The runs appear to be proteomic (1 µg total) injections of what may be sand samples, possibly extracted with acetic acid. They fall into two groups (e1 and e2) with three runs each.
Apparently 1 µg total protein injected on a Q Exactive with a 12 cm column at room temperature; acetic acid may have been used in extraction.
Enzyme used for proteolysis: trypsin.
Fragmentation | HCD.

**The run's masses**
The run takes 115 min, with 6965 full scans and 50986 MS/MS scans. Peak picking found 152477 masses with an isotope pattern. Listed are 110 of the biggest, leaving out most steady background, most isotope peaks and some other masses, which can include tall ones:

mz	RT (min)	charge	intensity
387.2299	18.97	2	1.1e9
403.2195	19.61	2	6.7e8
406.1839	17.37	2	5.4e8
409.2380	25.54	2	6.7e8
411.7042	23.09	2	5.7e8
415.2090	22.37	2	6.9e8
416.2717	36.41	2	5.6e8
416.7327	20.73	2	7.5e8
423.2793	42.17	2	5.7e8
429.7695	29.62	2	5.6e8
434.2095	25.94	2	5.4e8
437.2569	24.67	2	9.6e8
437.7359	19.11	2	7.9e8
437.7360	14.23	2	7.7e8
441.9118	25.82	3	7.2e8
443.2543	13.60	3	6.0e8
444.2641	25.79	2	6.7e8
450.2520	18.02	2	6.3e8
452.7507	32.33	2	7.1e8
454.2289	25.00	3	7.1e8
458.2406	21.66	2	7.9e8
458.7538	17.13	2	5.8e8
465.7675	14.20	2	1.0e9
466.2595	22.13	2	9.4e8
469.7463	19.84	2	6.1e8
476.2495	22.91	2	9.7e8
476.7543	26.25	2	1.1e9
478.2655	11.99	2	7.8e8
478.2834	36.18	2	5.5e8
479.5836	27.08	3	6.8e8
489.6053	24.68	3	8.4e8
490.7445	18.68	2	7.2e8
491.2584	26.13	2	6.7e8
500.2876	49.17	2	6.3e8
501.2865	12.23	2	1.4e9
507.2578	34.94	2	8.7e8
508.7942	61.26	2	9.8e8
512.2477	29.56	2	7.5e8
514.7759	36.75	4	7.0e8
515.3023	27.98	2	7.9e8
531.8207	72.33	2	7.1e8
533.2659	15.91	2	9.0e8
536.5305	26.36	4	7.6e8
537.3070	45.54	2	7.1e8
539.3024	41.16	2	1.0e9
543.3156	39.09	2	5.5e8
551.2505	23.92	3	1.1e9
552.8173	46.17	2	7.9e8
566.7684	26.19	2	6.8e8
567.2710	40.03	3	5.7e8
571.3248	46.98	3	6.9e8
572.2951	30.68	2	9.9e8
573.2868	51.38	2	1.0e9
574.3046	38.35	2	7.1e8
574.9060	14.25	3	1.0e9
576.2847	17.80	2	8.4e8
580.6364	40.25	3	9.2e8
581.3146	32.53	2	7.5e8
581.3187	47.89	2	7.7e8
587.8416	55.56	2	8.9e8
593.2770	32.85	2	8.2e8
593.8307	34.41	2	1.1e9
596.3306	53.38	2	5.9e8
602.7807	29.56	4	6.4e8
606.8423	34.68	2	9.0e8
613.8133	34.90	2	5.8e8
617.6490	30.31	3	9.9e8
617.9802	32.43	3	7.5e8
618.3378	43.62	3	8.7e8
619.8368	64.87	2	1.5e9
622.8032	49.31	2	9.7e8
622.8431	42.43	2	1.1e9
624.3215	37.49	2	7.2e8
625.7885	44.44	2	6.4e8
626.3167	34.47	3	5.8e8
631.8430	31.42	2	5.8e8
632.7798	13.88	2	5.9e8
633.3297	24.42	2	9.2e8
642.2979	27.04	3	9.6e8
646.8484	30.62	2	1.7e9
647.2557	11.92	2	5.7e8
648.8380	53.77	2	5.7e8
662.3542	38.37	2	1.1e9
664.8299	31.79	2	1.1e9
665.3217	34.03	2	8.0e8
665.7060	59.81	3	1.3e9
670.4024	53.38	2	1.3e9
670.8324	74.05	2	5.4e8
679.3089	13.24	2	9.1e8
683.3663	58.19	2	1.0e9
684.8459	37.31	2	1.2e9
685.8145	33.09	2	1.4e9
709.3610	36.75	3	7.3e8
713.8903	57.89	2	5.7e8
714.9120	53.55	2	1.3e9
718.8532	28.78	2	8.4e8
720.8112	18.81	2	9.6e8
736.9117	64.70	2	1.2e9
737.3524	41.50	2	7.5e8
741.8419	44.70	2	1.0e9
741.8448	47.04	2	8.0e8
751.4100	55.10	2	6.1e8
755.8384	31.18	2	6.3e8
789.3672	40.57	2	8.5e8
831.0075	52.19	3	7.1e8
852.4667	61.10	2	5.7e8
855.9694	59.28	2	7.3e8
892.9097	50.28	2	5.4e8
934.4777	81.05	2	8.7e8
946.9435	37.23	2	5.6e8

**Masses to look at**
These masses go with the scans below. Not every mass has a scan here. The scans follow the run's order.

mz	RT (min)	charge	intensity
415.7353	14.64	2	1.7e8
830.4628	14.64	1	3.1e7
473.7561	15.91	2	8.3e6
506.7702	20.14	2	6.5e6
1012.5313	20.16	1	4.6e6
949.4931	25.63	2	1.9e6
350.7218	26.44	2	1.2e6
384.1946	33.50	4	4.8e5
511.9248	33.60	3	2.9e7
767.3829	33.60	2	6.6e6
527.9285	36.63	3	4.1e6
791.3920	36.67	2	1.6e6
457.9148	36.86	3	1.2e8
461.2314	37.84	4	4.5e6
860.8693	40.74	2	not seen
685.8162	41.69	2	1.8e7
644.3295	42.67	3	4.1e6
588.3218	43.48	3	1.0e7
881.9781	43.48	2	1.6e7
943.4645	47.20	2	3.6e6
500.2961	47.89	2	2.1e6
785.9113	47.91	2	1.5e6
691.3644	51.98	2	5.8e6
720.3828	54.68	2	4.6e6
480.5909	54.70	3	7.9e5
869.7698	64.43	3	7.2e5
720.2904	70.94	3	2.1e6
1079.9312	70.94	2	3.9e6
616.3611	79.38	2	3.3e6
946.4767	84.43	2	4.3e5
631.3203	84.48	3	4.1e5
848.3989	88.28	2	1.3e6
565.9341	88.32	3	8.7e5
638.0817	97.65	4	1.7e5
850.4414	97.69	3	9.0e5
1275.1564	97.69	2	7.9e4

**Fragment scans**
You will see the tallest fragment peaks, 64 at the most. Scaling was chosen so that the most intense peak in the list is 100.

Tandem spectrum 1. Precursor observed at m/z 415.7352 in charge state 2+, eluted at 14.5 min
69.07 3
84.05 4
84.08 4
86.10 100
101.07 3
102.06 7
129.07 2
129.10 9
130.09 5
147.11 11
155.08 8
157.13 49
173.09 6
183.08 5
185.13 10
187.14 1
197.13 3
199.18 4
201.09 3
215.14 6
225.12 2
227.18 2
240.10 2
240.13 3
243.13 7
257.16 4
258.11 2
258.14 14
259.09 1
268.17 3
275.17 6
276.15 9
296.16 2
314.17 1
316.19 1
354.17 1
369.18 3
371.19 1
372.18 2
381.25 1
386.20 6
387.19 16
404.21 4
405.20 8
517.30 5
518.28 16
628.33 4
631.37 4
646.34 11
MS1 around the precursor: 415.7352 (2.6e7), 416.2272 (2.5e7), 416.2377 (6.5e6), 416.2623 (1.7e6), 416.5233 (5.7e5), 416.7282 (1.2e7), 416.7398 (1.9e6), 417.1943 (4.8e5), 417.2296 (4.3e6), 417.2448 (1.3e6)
Peptide: AIEIEQK, probability 99%
Annotated peaks: y1+ 147.11; y2+ 275.17; y3+ 404.21; y4+ 517.30; y5+ 646.34; b2+ 185.13; b3+ 314.17; y1-H2O+ 129.10; y1-NH3+ 130.09; y2-H2O+ 257.16; y2-NH3+ 258.14; y3-H2O+ 386.20; y3-NH3+ 387.19; y5-H2O+ 628.33; b3-H2O+ 296.16; a2+ 157.13; IE-CO internal 215.14; IE-H2O internal 225.12; EQ-H2O internal 240.10; IE internal 243.13; EQ internal 258.11; EIE-H2O internal 354.17; IEQ internal 371.19; EIE internal 372.18; immonium E-H2O 84.05; immonium K-NH3 84.08; immonium L/I 86.10; immonium Q 101.07; immonium E 102.06

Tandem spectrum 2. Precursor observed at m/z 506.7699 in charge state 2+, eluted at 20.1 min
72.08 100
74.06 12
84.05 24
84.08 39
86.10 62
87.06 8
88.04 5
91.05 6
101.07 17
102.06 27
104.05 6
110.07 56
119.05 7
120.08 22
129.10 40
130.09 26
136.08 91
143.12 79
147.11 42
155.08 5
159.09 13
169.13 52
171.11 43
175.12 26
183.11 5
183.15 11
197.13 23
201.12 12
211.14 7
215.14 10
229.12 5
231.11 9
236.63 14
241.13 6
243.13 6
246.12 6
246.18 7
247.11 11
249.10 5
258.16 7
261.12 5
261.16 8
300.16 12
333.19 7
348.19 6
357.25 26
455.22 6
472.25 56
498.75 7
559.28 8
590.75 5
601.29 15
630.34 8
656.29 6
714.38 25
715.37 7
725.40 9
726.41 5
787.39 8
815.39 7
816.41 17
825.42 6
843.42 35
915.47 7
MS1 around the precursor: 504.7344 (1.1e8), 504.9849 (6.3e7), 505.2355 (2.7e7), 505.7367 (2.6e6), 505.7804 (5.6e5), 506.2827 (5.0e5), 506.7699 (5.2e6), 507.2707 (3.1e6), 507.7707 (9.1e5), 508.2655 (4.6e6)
Peptide: PVADTGDPIK, probability 99%
Annotated peaks: y1+ 147.11; y3+ 357.25; y6+ 630.34; y8+ 816.41; y9+ 915.47; b2+ 197.13; b7+ 656.29; y1-H2O+ 129.10; y1-NH3+ 130.09; a2+ 169.13; immonium V 72.08; immonium T 74.06; immonium K-NH3 84.08; immonium L/I 86.10; immonium D 88.04

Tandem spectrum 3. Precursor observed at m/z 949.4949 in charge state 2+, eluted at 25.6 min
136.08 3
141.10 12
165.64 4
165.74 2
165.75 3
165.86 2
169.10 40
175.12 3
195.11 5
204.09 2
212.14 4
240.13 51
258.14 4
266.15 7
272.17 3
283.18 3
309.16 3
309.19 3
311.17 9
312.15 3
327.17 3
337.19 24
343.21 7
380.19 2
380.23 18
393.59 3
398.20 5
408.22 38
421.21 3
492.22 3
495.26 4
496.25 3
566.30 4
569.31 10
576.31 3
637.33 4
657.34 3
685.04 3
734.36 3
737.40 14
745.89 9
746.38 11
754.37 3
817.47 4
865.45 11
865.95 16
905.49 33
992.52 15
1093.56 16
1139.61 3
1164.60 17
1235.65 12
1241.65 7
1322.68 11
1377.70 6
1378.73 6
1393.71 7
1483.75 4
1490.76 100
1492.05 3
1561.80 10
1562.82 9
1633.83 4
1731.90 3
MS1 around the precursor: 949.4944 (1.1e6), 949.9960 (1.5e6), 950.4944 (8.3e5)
Peptide: PAPAAPASAATSPAPAPEAPR, probability 99%
Annotated peaks: y1+ 175.12; y2+ 272.17; y3+ 343.21; y5+ 569.31; y7+ 737.40; y9+ 905.49; y10+ 992.52; y11+ 1093.56; y12+ 1164.60; y13+ 1235.65; y14+ 1322.68; y15+ 1393.71; y16+ 1490.76; y16++ 745.89; y17+ 1561.80; y19++ 865.45; b2+ 169.10; b3+ 266.15; b4+ 337.19; b5+ 408.22; b7+ 576.31; a2+ 141.10; a4+ 309.19; a5+ 380.23; APA internal 240.13; APAA internal 311.17; APAS internal 327.17; PASAA internal 398.20; PAAPAS internal 495.26; y16++ iso1 746.38; y19++ iso1 865.95

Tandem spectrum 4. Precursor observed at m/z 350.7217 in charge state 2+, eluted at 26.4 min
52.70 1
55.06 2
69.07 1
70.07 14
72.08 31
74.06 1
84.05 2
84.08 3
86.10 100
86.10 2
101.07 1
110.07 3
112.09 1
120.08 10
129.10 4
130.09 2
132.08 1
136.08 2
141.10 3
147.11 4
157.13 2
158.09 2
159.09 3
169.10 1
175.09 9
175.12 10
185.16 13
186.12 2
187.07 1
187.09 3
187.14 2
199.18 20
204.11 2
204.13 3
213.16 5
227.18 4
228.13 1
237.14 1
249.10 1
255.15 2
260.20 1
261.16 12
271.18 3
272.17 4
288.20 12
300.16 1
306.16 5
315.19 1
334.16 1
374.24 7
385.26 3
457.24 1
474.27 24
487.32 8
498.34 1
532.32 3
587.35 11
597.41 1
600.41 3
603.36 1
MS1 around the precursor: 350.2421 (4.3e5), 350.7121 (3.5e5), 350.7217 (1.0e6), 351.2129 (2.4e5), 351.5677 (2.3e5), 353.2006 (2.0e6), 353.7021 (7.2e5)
Peptide: IINVGGK, probability 95%
Annotated peaks: y1+ 147.11; y2+ 204.13; y3+ 261.16; y5+ 474.27; y6+ 587.35; b2+ 227.18; y1-H2O+ 129.10; y1-NH3+ 130.09; y2-H2O+ 186.12; y5-NH3+ 457.24; a2+ 199.18; IN internal 228.13; immonium V 72.08; immonium K-NH3 84.08; immonium L/I 86.10

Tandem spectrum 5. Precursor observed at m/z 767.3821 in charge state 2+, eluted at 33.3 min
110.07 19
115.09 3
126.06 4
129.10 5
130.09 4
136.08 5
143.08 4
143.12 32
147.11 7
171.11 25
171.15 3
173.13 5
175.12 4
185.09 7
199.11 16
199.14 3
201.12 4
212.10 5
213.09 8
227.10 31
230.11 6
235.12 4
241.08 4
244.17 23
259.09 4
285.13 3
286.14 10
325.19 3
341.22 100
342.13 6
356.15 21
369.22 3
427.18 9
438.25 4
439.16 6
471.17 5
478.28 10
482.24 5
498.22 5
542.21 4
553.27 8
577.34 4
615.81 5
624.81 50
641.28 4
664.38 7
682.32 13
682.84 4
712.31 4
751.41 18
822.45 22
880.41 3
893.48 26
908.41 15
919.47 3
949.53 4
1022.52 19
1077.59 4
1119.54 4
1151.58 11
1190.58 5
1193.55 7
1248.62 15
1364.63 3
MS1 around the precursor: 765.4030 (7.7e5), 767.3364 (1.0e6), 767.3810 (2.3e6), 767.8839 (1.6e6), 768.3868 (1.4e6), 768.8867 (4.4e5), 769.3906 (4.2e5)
Peptide: GLDPEEAASSVHPPK, probability 99%
Annotated peaks: y1+ 147.11; y2+ 244.17; y3+ 341.22; y4+ 478.28; y5+ 577.34; y6+ 664.38; y7+ 751.41; y8+ 822.45; y9+ 893.48; y10+ 1022.52; y11+ 1151.58; y12+ 1248.62; y12++ 624.81; y13++ 682.32; b2+ 171.11; b3+ 286.14; b6+ 641.28; b7+ 712.31; b12+ 1193.55; y1-H2O+ 129.10; y1-NH3+ 130.09; y12-H2O++ 615.81; a2+ 143.12; AA-CO internal 115.09; AA internal 143.08; DP-CO internal 185.09; PE-CO internal 199.11; AAS-H2O internal 212.10; DP internal 213.09; PE internal 227.10; AAS internal 230.11; HP internal 235.12; EE-H2O internal 241.08; EE internal 259.09; DPE internal 342.13; PEE internal 356.15; PEEA internal 427.18; DPEE internal 471.17; PEEAA internal 498.22; immonium H 110.07

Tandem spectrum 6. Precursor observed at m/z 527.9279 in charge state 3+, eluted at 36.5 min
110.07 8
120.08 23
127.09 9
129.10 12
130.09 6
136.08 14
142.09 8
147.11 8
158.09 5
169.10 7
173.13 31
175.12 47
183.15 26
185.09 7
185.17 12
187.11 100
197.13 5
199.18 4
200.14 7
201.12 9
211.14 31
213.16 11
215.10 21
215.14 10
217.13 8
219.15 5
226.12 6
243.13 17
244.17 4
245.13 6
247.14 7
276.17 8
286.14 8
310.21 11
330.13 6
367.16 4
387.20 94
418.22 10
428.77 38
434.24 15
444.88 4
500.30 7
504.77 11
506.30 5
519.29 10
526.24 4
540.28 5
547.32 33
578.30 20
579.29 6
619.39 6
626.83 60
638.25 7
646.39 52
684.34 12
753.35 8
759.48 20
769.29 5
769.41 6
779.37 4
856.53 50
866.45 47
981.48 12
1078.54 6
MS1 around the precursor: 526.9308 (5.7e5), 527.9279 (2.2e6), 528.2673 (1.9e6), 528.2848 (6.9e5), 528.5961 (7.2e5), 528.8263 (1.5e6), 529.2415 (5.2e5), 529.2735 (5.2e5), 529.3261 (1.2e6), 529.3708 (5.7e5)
Peptide: DVDPFVRPGPDPDR, probability 99%
Annotated peaks: y1+ 175.12; y3+ 387.20; y7+ 753.35; y9++ 504.77; y10++ 578.30; y11++ 626.83; y11+++ 418.22; y12++ 684.34; b2+ 215.10; b3+ 330.13; y1-NH3+ 158.09; a2+ 187.11; PGPD internal 367.16; PFVR internal 500.30; immonium F 120.08

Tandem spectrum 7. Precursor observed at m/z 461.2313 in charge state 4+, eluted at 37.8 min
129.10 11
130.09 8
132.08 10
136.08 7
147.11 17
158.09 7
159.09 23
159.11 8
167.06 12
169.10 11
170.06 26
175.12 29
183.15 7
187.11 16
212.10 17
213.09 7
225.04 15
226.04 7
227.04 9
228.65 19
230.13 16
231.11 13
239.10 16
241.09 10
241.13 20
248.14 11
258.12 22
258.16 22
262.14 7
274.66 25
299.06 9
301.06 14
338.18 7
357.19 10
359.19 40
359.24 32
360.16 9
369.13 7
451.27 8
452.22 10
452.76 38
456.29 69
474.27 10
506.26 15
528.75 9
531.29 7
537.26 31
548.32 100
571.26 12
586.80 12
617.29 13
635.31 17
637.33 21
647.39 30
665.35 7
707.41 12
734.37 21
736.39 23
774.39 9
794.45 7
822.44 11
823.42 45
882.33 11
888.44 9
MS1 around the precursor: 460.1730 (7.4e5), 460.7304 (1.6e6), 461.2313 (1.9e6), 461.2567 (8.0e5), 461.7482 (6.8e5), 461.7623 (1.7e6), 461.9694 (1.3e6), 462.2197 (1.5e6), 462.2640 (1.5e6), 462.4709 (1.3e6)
Peptide: IMDPNVVGQNHYDIAR, probability 99%
Annotated peaks: y1+ 175.12; y3+ 359.24; y4+ 474.27; y5+ 637.33; y6+ 774.39; y7+ 888.44; y9++ 537.26; y10++ 586.80; b3+ 360.16; b5+ 571.26; y1-NH3+ 158.09; y9-NH3++ 528.75; immonium Y 136.08

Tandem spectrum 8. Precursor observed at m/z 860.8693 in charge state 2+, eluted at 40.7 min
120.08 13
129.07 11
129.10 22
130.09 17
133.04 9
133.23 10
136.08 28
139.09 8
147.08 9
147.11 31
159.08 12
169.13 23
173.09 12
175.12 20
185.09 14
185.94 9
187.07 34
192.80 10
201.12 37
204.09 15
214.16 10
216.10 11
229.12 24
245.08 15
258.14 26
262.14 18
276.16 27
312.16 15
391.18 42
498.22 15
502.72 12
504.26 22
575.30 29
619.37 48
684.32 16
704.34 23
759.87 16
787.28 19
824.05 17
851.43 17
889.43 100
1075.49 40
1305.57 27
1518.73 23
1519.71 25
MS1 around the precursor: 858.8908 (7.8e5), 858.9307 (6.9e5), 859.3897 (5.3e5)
Peptide: ADETDNWGQEALDEK, probability 99%
Annotated peaks: y1+ 147.11; y2+ 276.16; y3+ 391.18; y4+ 504.26; y5+ 575.30; y6+ 704.34; y8+ 889.43; y9+ 1075.49; b2+ 187.07; y1-H2O+ 129.10; y1-NH3+ 130.09; y2-H2O+ 258.14; a2+ 159.08; LD-CO internal 201.12; LD internal 229.12; DE internal 245.08

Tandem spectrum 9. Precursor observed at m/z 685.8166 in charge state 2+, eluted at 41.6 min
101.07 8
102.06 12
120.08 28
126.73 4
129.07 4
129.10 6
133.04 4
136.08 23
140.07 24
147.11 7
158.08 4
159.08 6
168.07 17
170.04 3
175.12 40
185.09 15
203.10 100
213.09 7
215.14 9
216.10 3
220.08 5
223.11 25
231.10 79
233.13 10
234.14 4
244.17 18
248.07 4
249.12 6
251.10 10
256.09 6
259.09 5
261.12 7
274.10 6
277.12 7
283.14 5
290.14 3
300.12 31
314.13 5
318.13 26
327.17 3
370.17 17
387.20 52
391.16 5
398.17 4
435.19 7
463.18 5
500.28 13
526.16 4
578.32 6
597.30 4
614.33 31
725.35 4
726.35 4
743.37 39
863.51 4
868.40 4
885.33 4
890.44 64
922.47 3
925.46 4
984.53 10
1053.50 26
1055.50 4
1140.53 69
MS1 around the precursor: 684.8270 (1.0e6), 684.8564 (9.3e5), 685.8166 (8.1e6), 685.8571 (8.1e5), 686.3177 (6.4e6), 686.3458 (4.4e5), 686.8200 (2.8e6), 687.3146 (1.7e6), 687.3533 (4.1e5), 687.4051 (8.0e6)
Peptide: TESYFENLPDR, probability 99%
Annotated peaks: y1+ 175.12; y2+ 290.14; y3+ 387.20; y4+ 500.28; y5+ 614.33; y6+ 743.37; y7+ 890.44; y8+ 1053.50; y9+ 1140.53; b2+ 231.10; b3+ 318.13; y3-NH3+ 370.17; y5-NH3+ 597.30; y6-H2O+ 725.35; y6-NH3+ 726.35; b2-H2O+ 213.09; b3-H2O+ 300.12; b4-H2O+ 463.18; a2+ 203.10; SY-CO internal 223.11; FE-CO internal 249.12; SY internal 251.10; FE internal 277.12; FEN internal 391.16; SYF internal 398.17; immonium E 102.06; immonium F 120.08; immonium Y 136.08

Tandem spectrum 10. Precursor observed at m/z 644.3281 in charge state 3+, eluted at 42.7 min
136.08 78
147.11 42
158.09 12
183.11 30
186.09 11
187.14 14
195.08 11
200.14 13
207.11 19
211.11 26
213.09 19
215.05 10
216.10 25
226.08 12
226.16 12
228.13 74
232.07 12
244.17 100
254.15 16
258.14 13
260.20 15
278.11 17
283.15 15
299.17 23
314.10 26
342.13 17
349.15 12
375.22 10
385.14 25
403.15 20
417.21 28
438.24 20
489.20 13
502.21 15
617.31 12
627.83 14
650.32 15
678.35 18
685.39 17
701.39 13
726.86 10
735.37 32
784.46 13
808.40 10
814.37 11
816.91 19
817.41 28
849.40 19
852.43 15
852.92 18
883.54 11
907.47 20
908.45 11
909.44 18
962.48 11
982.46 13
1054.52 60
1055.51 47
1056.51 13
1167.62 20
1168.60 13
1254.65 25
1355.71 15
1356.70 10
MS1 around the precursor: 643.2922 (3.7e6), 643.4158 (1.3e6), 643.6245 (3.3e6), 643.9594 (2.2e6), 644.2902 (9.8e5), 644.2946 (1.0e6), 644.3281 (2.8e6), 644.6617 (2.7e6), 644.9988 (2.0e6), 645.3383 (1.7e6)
Peptide: LNAYNTSLFTRPDYQK, probability 99%
Annotated peaks: y1+ 147.11; y3+ 438.24; y5+ 650.32; y7+ 907.47; y8+ 1054.52; y9+ 1167.62; y10+ 1254.65; y10++ 627.83; y11++ 678.35; y12++ 735.37; y13++ 816.91; y14++ 852.43; y15++ 909.44; b2+ 228.13; b3+ 299.17; y2-NH3+ 258.14; y12-NH3++ 726.86; y13-NH3++ 808.40; b2-NH3+ 211.11; a2+ 200.14; NA-CO internal 158.09; NA internal 186.09; PD internal 213.09; NT internal 216.10; YN internal 278.11; NAY internal 349.15; immonium Y 136.08; y13++ iso1 817.41; y14++ iso1 852.92

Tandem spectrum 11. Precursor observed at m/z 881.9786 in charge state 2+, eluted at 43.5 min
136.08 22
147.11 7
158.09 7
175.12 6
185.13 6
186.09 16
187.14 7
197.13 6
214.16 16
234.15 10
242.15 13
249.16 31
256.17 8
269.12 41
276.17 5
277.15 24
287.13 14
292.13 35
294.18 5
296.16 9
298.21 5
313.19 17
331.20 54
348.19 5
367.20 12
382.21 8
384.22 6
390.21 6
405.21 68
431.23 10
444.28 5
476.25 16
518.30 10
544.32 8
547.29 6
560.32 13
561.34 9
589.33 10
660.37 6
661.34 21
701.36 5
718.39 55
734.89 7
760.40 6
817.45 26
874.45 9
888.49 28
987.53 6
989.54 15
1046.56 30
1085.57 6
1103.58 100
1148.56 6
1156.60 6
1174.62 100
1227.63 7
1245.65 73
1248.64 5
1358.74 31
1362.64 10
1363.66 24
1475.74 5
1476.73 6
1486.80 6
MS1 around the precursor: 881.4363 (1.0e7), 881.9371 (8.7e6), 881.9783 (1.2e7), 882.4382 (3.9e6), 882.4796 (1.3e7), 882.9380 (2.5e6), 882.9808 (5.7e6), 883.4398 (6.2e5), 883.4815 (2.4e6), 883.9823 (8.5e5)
Peptide: LYQLAAGGTAVGTGLNTR, probability 99%
Annotated peaks: y1+ 175.12; y2+ 276.17; y3+ 390.21; y5+ 560.32; y7+ 718.39; y8+ 817.45; y9+ 888.49; y10+ 989.54; y11+ 1046.56; y12+ 1103.58; y13+ 1174.62; y14+ 1245.65; y15+ 1358.74; y16+ 1486.80; b2+ 277.15; b3+ 405.21; b4+ 518.30; b5+ 589.33; b6+ 660.37; y1-NH3+ 158.09; y7-NH3+ 701.36; y13-H2O+ 1156.60; y16-H2O++ 734.89; b12-NH3+ 1085.57; a2+ 249.16; a5+ 561.34; LA internal 185.13; QL-CO internal 214.16; QL internal 242.15; LAA internal 256.17; YQ internal 292.13; QLA internal 313.19; QLAA internal 384.22; YQLA internal 476.25; immonium Y 136.08
Likely co-fragmented peptide: NATLGGTC[Carbamidomethyl]LNVGC[Carbamidomethyl]IPSK, 2+, precursor 881.44. Ions: y1+ 147.11; b2+ 186.09; y2+ 234.15; b3+ 287.13; y3+ 331.20; y4+ 444.28; y7+ 760.40; y8+ 874.45; y9+ 987.53; y14+ 1475.74

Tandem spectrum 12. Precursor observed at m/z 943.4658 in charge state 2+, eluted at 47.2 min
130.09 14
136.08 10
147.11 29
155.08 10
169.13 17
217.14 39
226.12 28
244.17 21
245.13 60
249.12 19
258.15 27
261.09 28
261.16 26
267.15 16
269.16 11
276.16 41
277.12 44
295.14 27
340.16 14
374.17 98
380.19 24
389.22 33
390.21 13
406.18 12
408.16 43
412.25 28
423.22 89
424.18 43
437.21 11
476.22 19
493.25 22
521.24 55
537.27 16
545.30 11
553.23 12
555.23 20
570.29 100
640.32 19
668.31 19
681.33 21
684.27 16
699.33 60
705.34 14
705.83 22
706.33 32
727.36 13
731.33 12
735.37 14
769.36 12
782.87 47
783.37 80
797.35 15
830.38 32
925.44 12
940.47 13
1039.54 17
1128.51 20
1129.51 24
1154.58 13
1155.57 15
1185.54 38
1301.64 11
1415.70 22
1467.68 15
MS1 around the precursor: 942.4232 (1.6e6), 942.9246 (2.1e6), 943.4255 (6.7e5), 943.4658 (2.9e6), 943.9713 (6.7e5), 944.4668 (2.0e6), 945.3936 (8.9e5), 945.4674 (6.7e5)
Peptide: AGQTLNFDVNVEGEPAPK, probability 90%
Annotated peaks: y1+ 147.11; y2+ 244.17; y4+ 412.25; y7+ 727.36; y9+ 940.47; y10+ 1039.54; y11+ 1154.58; y12+ 1301.64; y13+ 1415.70; y1-NH3+ 130.09; y13-H2O++ 699.33; b4-H2O+ 340.16; b8-NH3+ 830.38; y11+ iso1 1155.57

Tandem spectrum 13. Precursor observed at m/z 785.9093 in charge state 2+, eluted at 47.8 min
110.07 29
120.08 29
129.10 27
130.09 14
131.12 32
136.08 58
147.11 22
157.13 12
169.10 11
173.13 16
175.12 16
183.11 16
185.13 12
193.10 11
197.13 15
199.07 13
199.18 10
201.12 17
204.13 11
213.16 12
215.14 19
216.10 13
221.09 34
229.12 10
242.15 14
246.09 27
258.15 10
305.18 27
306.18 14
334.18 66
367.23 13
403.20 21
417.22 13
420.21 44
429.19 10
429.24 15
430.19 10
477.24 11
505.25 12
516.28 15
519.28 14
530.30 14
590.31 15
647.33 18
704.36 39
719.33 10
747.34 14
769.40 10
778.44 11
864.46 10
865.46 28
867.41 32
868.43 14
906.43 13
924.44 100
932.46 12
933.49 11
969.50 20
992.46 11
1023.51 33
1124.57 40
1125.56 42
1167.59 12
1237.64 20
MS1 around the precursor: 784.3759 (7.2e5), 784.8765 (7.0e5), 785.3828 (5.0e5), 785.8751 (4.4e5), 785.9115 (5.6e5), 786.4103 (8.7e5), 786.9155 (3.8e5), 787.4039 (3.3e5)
Peptide: YGIITVGYGGAVDTGK, probability 99%
Annotated peaks: y1+ 147.11; y2+ 204.13; y3+ 305.18; y4+ 420.21; y5+ 519.28; y6+ 590.31; y7+ 647.33; y8+ 704.36; y9+ 867.41; y10+ 924.44; y11+ 1023.51; y12+ 1124.57; y13+ 1237.64; b2+ 221.09; b3+ 334.18; y1-H2O+ 129.10; y1-NH3+ 130.09; y10-H2O+ 906.43; b4-H2O+ 429.24; b5-H2O+ 530.30; a2+ 193.10; a3+ 306.18; TV-CO internal 173.13; TV-H2O internal 183.11; IT-H2O internal 197.13; TV internal 201.12; IT internal 215.14; TVG internal 258.15; immonium Y 136.08

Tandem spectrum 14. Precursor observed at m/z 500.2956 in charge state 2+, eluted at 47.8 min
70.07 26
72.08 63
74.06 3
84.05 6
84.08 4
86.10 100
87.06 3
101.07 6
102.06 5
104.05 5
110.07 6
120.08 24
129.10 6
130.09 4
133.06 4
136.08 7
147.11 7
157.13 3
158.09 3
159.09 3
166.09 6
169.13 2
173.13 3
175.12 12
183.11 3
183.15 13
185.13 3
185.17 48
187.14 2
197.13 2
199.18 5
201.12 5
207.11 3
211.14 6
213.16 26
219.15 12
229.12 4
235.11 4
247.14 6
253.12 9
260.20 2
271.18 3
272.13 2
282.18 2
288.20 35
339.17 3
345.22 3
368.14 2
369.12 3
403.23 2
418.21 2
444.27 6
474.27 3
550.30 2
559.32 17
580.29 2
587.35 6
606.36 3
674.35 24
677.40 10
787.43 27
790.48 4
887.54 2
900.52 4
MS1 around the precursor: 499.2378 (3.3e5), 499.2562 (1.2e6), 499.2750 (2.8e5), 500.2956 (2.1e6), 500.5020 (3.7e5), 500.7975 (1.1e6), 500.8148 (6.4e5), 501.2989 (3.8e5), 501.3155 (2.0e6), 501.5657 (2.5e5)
Peptide: VLIDGVDLR, probability 99%
Annotated peaks: y1+ 175.12; y2+ 288.20; y3+ 403.23; y5+ 559.32; y6+ 674.35; y7+ 787.43; y8+ 900.52; b2+ 213.16; y1-NH3+ 158.09; y2-NH3+ 271.18; a2+ 185.17; ID-CO internal 201.12; ID internal 229.12; DGV internal 272.13; immonium V 72.08; immonium L/I 86.10

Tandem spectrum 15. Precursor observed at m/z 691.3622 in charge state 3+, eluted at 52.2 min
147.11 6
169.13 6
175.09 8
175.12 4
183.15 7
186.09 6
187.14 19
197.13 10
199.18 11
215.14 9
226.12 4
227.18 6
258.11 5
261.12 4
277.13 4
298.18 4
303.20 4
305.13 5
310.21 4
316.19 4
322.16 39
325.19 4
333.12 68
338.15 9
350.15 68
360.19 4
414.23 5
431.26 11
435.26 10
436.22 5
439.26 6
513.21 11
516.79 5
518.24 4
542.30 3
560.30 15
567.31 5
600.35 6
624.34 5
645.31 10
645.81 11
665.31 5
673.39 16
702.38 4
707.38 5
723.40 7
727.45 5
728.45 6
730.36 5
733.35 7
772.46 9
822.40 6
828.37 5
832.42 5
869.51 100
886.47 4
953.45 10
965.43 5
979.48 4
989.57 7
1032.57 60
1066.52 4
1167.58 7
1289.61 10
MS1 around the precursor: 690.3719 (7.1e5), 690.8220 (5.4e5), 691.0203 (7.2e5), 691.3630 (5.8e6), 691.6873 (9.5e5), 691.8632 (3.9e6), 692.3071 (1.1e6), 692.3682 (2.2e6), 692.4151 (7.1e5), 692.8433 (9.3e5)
Peptide: LLGQAEGLPQVHYFGPC[Carbamidomethyl]GK picked at isotope +1, probability 85%
Annotated peaks: y1+ 147.11; y5+ 518.24; y6+ 665.31; y7+ 828.37; y8+ 965.43; y11+ 1289.61; y11++ 645.31; y13++ 730.36; y18++ 979.48; b2+ 227.18; a2+ 199.18; y11++ iso1 645.81

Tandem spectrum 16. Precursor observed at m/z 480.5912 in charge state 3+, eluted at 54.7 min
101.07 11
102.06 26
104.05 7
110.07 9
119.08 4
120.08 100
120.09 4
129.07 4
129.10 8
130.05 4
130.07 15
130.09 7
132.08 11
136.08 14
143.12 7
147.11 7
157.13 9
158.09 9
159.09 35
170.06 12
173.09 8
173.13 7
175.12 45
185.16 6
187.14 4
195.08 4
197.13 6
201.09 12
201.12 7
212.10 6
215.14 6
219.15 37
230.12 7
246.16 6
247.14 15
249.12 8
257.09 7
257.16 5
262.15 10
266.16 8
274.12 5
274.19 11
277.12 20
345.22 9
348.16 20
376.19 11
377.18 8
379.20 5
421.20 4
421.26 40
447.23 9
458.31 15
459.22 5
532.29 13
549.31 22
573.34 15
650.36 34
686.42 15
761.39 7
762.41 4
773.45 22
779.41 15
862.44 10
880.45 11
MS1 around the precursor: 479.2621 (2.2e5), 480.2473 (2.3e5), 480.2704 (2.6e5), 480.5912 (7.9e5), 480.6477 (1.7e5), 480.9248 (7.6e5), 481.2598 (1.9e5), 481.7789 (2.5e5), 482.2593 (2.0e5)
Peptide: VFEALTETQFVR, probability 99%
Annotated peaks: y1+ 175.12; y2+ 274.19; y3+ 421.26; y4+ 549.31; y5+ 650.36; y6+ 779.41; y7+ 880.45; b2+ 247.14; b3+ 376.19; b4+ 447.23; y1-NH3+ 158.09; y2-NH3+ 257.16; y4-NH3+ 532.29; y6-H2O+ 761.39; y7-H2O+ 862.44; a2+ 219.15; EA-CO internal 173.09; LT-CO internal 187.14; LT-H2O internal 197.13; EA internal 201.09; TQ-H2O internal 212.10; LT internal 215.14; TQ internal 230.12; FE-CO internal 249.12; FE internal 277.12; FEA internal 348.16; immonium Q 101.07; immonium E 102.06; immonium F 120.08
Likely co-fragmented peptide: WSLDLVAR, 2+, precursor 480.27. Ions: y2+ 246.16; b2+ 274.12; y3+ 345.22; y4+ 458.31; y5+ 573.34; y7+ 773.45

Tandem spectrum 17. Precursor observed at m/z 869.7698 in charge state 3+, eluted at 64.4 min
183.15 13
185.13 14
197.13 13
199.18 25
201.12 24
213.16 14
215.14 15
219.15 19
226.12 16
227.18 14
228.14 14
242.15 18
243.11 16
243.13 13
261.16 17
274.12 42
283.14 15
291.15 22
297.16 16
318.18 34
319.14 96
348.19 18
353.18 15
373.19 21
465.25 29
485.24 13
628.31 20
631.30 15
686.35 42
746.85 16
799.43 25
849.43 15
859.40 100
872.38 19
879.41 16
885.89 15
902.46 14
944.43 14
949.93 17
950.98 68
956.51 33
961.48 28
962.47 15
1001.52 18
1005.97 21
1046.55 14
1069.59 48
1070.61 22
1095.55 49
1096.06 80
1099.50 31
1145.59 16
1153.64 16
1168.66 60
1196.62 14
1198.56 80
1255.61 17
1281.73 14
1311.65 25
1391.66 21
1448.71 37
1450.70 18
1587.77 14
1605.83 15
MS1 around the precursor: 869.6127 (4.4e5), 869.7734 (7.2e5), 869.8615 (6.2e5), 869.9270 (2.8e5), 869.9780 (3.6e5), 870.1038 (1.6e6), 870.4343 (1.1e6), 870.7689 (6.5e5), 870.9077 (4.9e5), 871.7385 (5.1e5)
Peptide: GNFVTSTPAQGVHLVNIDEYFGNK, probability 99%
Annotated peaks: y2+ 261.16; y3+ 318.18; y4+ 465.25; y5+ 628.31; y7+ 872.38; y9+ 1099.50; y11+ 1311.65; y12+ 1448.71; y16++ 902.46; y17++ 950.98; y20++ 1095.55; b3+ 319.14; y14-NH3+ 1587.77; a3+ 291.15; PAQ internal 297.16; FVT internal 348.19; y20++ iso1 1096.06

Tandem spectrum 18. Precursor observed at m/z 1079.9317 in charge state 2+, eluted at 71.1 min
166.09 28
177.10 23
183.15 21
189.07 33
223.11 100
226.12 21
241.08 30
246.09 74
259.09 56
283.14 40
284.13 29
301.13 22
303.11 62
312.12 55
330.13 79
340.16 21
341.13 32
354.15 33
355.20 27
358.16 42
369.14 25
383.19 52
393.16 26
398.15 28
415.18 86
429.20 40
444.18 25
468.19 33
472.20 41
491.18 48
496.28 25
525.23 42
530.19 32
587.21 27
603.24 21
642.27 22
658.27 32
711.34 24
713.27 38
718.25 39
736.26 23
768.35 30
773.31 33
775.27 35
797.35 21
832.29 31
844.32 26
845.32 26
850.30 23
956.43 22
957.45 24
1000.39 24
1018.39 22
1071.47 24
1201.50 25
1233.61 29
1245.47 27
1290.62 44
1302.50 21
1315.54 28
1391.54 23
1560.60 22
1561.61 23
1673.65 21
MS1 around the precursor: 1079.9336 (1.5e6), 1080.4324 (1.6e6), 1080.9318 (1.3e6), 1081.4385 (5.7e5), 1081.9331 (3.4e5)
Peptide: EEAVGGPAGGMGGMGGMGGMGGMGF, probability 99%
Annotated peaks: y1+ 166.09; y2+ 223.11; y3+ 354.15; y5+ 468.19; y8+ 713.27; y9+ 844.32; y20+ 1673.65; b2+ 259.09; b3+ 330.13; b4+ 429.20; b8+ 711.34; b9+ 768.35; b11+ 956.43; b14+ 1201.50; b16+ 1315.54; y4-H2O+ 393.16; b2-H2O+ 241.08; b3-H2O+ 312.12; b6-H2O+ 525.23; GPA internal 226.12; GGM internal 246.09; GGPA internal 283.14; GGMG internal 303.11; y9+ iso1 845.32

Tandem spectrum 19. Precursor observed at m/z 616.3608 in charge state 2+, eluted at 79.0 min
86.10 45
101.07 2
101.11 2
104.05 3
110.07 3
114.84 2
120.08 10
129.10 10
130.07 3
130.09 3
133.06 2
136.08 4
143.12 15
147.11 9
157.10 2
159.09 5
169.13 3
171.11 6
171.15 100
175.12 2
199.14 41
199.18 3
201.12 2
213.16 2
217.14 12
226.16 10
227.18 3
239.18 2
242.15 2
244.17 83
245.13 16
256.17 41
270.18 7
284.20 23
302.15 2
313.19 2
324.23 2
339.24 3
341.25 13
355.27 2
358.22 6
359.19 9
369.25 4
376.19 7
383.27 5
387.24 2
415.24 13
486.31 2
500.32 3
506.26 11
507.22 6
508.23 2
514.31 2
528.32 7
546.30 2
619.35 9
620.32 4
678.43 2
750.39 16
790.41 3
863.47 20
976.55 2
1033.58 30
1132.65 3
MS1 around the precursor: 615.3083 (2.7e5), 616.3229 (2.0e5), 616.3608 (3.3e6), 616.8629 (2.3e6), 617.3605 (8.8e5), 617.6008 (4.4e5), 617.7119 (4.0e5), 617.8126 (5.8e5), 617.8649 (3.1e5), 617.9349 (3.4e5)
Peptide: VVGILMIFDPK, probability 99%
Annotated peaks: y1+ 147.11; y2+ 244.17; y3+ 359.19; y4+ 506.26; y5+ 619.35; y6+ 750.39; y7+ 863.47; y8+ 976.55; y9+ 1033.58; y10+ 1132.65; b2+ 199.14; b3+ 256.17; b4+ 369.25; y1-H2O+ 129.10; y1-NH3+ 130.09; y2-H2O+ 226.16; a2+ 171.15; a4+ 341.25; GI-CO internal 143.12; VG internal 157.10; GI internal 171.11; IL-CO internal 199.18; LM-CO internal 217.14; IL internal 227.18; LM internal 245.13; VGI internal 270.18; GIL internal 284.20; ILM internal 358.22; IFD internal 376.19; VGIL internal 383.27; GILM internal 415.24; immonium L/I 86.10; immonium K 101.11; immonium M 104.05; immonium F 120.08

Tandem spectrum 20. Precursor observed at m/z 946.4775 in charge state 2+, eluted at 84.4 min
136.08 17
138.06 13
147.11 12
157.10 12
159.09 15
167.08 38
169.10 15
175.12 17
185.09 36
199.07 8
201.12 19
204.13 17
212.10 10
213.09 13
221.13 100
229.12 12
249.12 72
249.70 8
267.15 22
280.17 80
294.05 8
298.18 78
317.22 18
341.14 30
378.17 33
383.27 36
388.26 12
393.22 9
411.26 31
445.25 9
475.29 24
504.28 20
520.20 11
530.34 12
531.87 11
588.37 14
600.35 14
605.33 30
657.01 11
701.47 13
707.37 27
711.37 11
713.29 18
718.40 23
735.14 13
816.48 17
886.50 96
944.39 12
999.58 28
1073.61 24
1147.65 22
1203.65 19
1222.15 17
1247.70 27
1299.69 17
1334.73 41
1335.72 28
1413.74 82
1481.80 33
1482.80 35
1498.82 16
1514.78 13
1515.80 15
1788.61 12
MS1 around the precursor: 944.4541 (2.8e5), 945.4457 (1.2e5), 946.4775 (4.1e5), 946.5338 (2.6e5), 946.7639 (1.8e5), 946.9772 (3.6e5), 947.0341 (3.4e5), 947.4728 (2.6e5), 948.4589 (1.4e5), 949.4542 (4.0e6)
Peptide: TFETPNEWADLISALGK, probability 99%
Annotated peaks: y1+ 147.11; y2+ 204.13; y3+ 317.22; y4+ 388.26; y5+ 475.29; y6+ 588.37; y7+ 701.47; y8+ 816.48; y10+ 1073.61; y13+ 1413.74; y13++ 707.37; y14+ 1514.78; b2+ 249.12; b3+ 378.17; a2+ 221.13; PNE internal 341.14; PNEWAD internal 713.29; immonium W 159.09

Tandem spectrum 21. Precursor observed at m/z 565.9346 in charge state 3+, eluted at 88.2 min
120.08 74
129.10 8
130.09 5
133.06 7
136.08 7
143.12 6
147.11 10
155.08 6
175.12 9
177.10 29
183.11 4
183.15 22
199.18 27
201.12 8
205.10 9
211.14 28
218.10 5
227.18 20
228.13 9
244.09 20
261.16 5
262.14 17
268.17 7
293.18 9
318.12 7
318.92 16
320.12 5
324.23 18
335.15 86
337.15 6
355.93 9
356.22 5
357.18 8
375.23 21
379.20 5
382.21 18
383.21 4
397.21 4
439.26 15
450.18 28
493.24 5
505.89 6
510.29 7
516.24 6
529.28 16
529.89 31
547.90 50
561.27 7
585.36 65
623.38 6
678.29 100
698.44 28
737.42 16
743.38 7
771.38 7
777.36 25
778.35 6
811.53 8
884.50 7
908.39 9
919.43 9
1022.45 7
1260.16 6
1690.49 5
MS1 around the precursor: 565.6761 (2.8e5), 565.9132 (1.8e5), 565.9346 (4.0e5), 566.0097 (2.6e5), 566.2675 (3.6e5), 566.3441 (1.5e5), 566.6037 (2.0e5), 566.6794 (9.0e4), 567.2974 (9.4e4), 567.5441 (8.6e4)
Peptide: GFDQLLNMVLDDC[Carbamidomethyl]R, probability 99%
Annotated peaks: y1+ 175.12; y2+ 335.15; y3+ 450.18; y5+ 678.29; y6+ 777.36; y7+ 908.39; y8+ 1022.45; b2+ 205.10; b3+ 320.12; b5+ 561.27; b8+ 919.43; y2-NH3+ 318.12; a2+ 177.10; DQL internal 357.18; immonium F 120.08
Likely co-fragmented peptide: ILEPGLNFLLPIIDK, 3+, precursor 565.68. Ions: y1+ 147.11; b2+ 227.18; y2+ 262.14; b3+ 356.22; y3+ 375.23; b5+ 510.29; y5+ 585.36; b6+ 623.38; y6+ 698.44; b7+ 737.42; y7+ 811.53

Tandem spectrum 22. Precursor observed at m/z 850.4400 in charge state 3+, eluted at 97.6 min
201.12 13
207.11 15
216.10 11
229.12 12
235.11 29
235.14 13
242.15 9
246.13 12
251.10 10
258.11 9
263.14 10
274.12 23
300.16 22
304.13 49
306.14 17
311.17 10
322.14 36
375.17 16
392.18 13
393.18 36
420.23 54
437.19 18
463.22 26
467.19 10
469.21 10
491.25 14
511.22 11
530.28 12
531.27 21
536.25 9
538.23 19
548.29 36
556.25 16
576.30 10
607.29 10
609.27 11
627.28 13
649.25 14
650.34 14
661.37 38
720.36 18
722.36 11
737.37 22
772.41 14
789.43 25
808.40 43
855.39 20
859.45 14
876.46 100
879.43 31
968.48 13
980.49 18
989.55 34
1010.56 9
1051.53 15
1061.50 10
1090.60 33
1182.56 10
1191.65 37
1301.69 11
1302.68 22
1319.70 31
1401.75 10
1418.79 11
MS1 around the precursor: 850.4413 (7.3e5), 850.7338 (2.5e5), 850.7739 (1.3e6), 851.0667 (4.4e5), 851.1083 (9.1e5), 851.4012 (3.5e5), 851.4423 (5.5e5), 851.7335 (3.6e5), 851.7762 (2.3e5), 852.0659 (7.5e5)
Peptide: ASYAYALDIYVQTTLSQLQC[Carbamidomethyl]IK, probability 99%
Annotated peaks: y3+ 420.23; y4+ 548.29; y5+ 661.37; y6+ 789.43; y7+ 876.46; y8+ 989.55; y9+ 1090.60; y10+ 1191.65; y11+ 1319.70; y12+ 1418.79; b3+ 322.14; b4+ 393.18; b5+ 556.25; b6+ 627.28; b8+ 855.39; b9+ 968.48; y4-H2O+ 530.28; y4-NH3+ 531.27; y6-NH3+ 772.41; y7-NH3+ 859.45; y11-H2O+ 1301.69; y11-NH3+ 1302.68; y12-NH3+ 1401.75; b3-H2O+ 304.13; b4-H2O+ 375.17; b5-H2O+ 538.23; b6-H2O+ 609.27; b7-H2O+ 722.36; LS internal 201.12; YA-CO internal 207.11; SQ internal 216.10; LD internal 229.12; YA internal 235.11; YV-CO internal 235.14; QL internal 242.15; C[Carbamidomethyl]I-CO internal 246.13; SY internal 251.10; YV internal 263.14; C[Carbamidomethyl]I internal 274.12; ALD internal 300.16; AYA internal 306.14; DIY internal 392.18; YALD internal 463.22; DIYV internal 491.25

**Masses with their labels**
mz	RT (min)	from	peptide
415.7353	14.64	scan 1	AIEIEQK
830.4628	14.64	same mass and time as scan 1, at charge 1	AIEIEQK
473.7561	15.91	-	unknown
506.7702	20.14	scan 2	PVADTGDPIK
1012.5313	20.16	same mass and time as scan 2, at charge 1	PVADTGDPIK
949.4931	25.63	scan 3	PAPAAPASAATSPAPAPEAPR
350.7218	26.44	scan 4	IINVGGK
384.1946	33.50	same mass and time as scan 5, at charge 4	GLDPEEAASSVHPPK
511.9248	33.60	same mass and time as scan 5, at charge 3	GLDPEEAASSVHPPK
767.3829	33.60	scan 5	GLDPEEAASSVHPPK
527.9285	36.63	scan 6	DVDPFVRPGPDPDR
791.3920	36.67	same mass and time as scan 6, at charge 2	DVDPFVRPGPDPDR
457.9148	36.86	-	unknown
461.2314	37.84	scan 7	IMDPNVVGQNHYDIAR
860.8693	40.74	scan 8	ADETDNWGQEALDEK
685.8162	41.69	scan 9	TESYFENLPDR
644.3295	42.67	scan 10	LNAYNTSLFTRPDYQK
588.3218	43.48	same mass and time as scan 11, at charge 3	LYQLAAGGTAVGTGLNTR
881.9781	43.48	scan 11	LYQLAAGGTAVGTGLNTR
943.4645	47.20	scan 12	AGQTLNFDVNVEGEPAPK
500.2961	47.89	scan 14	VLIDGVDLR
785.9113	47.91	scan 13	YGIITVGYGGAVDTGK
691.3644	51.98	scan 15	LLGQAEGLPQVHYFGPC[Carbamidomethyl]GK picked at isotope +1
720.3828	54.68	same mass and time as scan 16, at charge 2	VFEALTETQFVR
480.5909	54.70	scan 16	VFEALTETQFVR
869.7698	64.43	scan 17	GNFVTSTPAQGVHLVNIDEYFGNK
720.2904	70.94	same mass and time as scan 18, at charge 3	EEAVGGPAGGMGGMGGMGGMGGMGF
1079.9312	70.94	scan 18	EEAVGGPAGGMGGMGGMGGMGGMGF
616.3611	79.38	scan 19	VVGILMIFDPK
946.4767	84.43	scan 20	TFETPNEWADLISALGK
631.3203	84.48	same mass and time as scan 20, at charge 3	TFETPNEWADLISALGK
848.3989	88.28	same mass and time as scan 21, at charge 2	GFDQLLNMVLDDC[Carbamidomethyl]R
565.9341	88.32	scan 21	GFDQLLNMVLDDC[Carbamidomethyl]R
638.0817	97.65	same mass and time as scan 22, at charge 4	ASYAYALDIYVQTTLSQLQC[Carbamidomethyl]IK
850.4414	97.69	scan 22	ASYAYALDIYVQTTLSQLQC[Carbamidomethyl]IK
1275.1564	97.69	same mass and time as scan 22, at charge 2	ASYAYALDIYVQTTLSQLQC[Carbamidomethyl]IK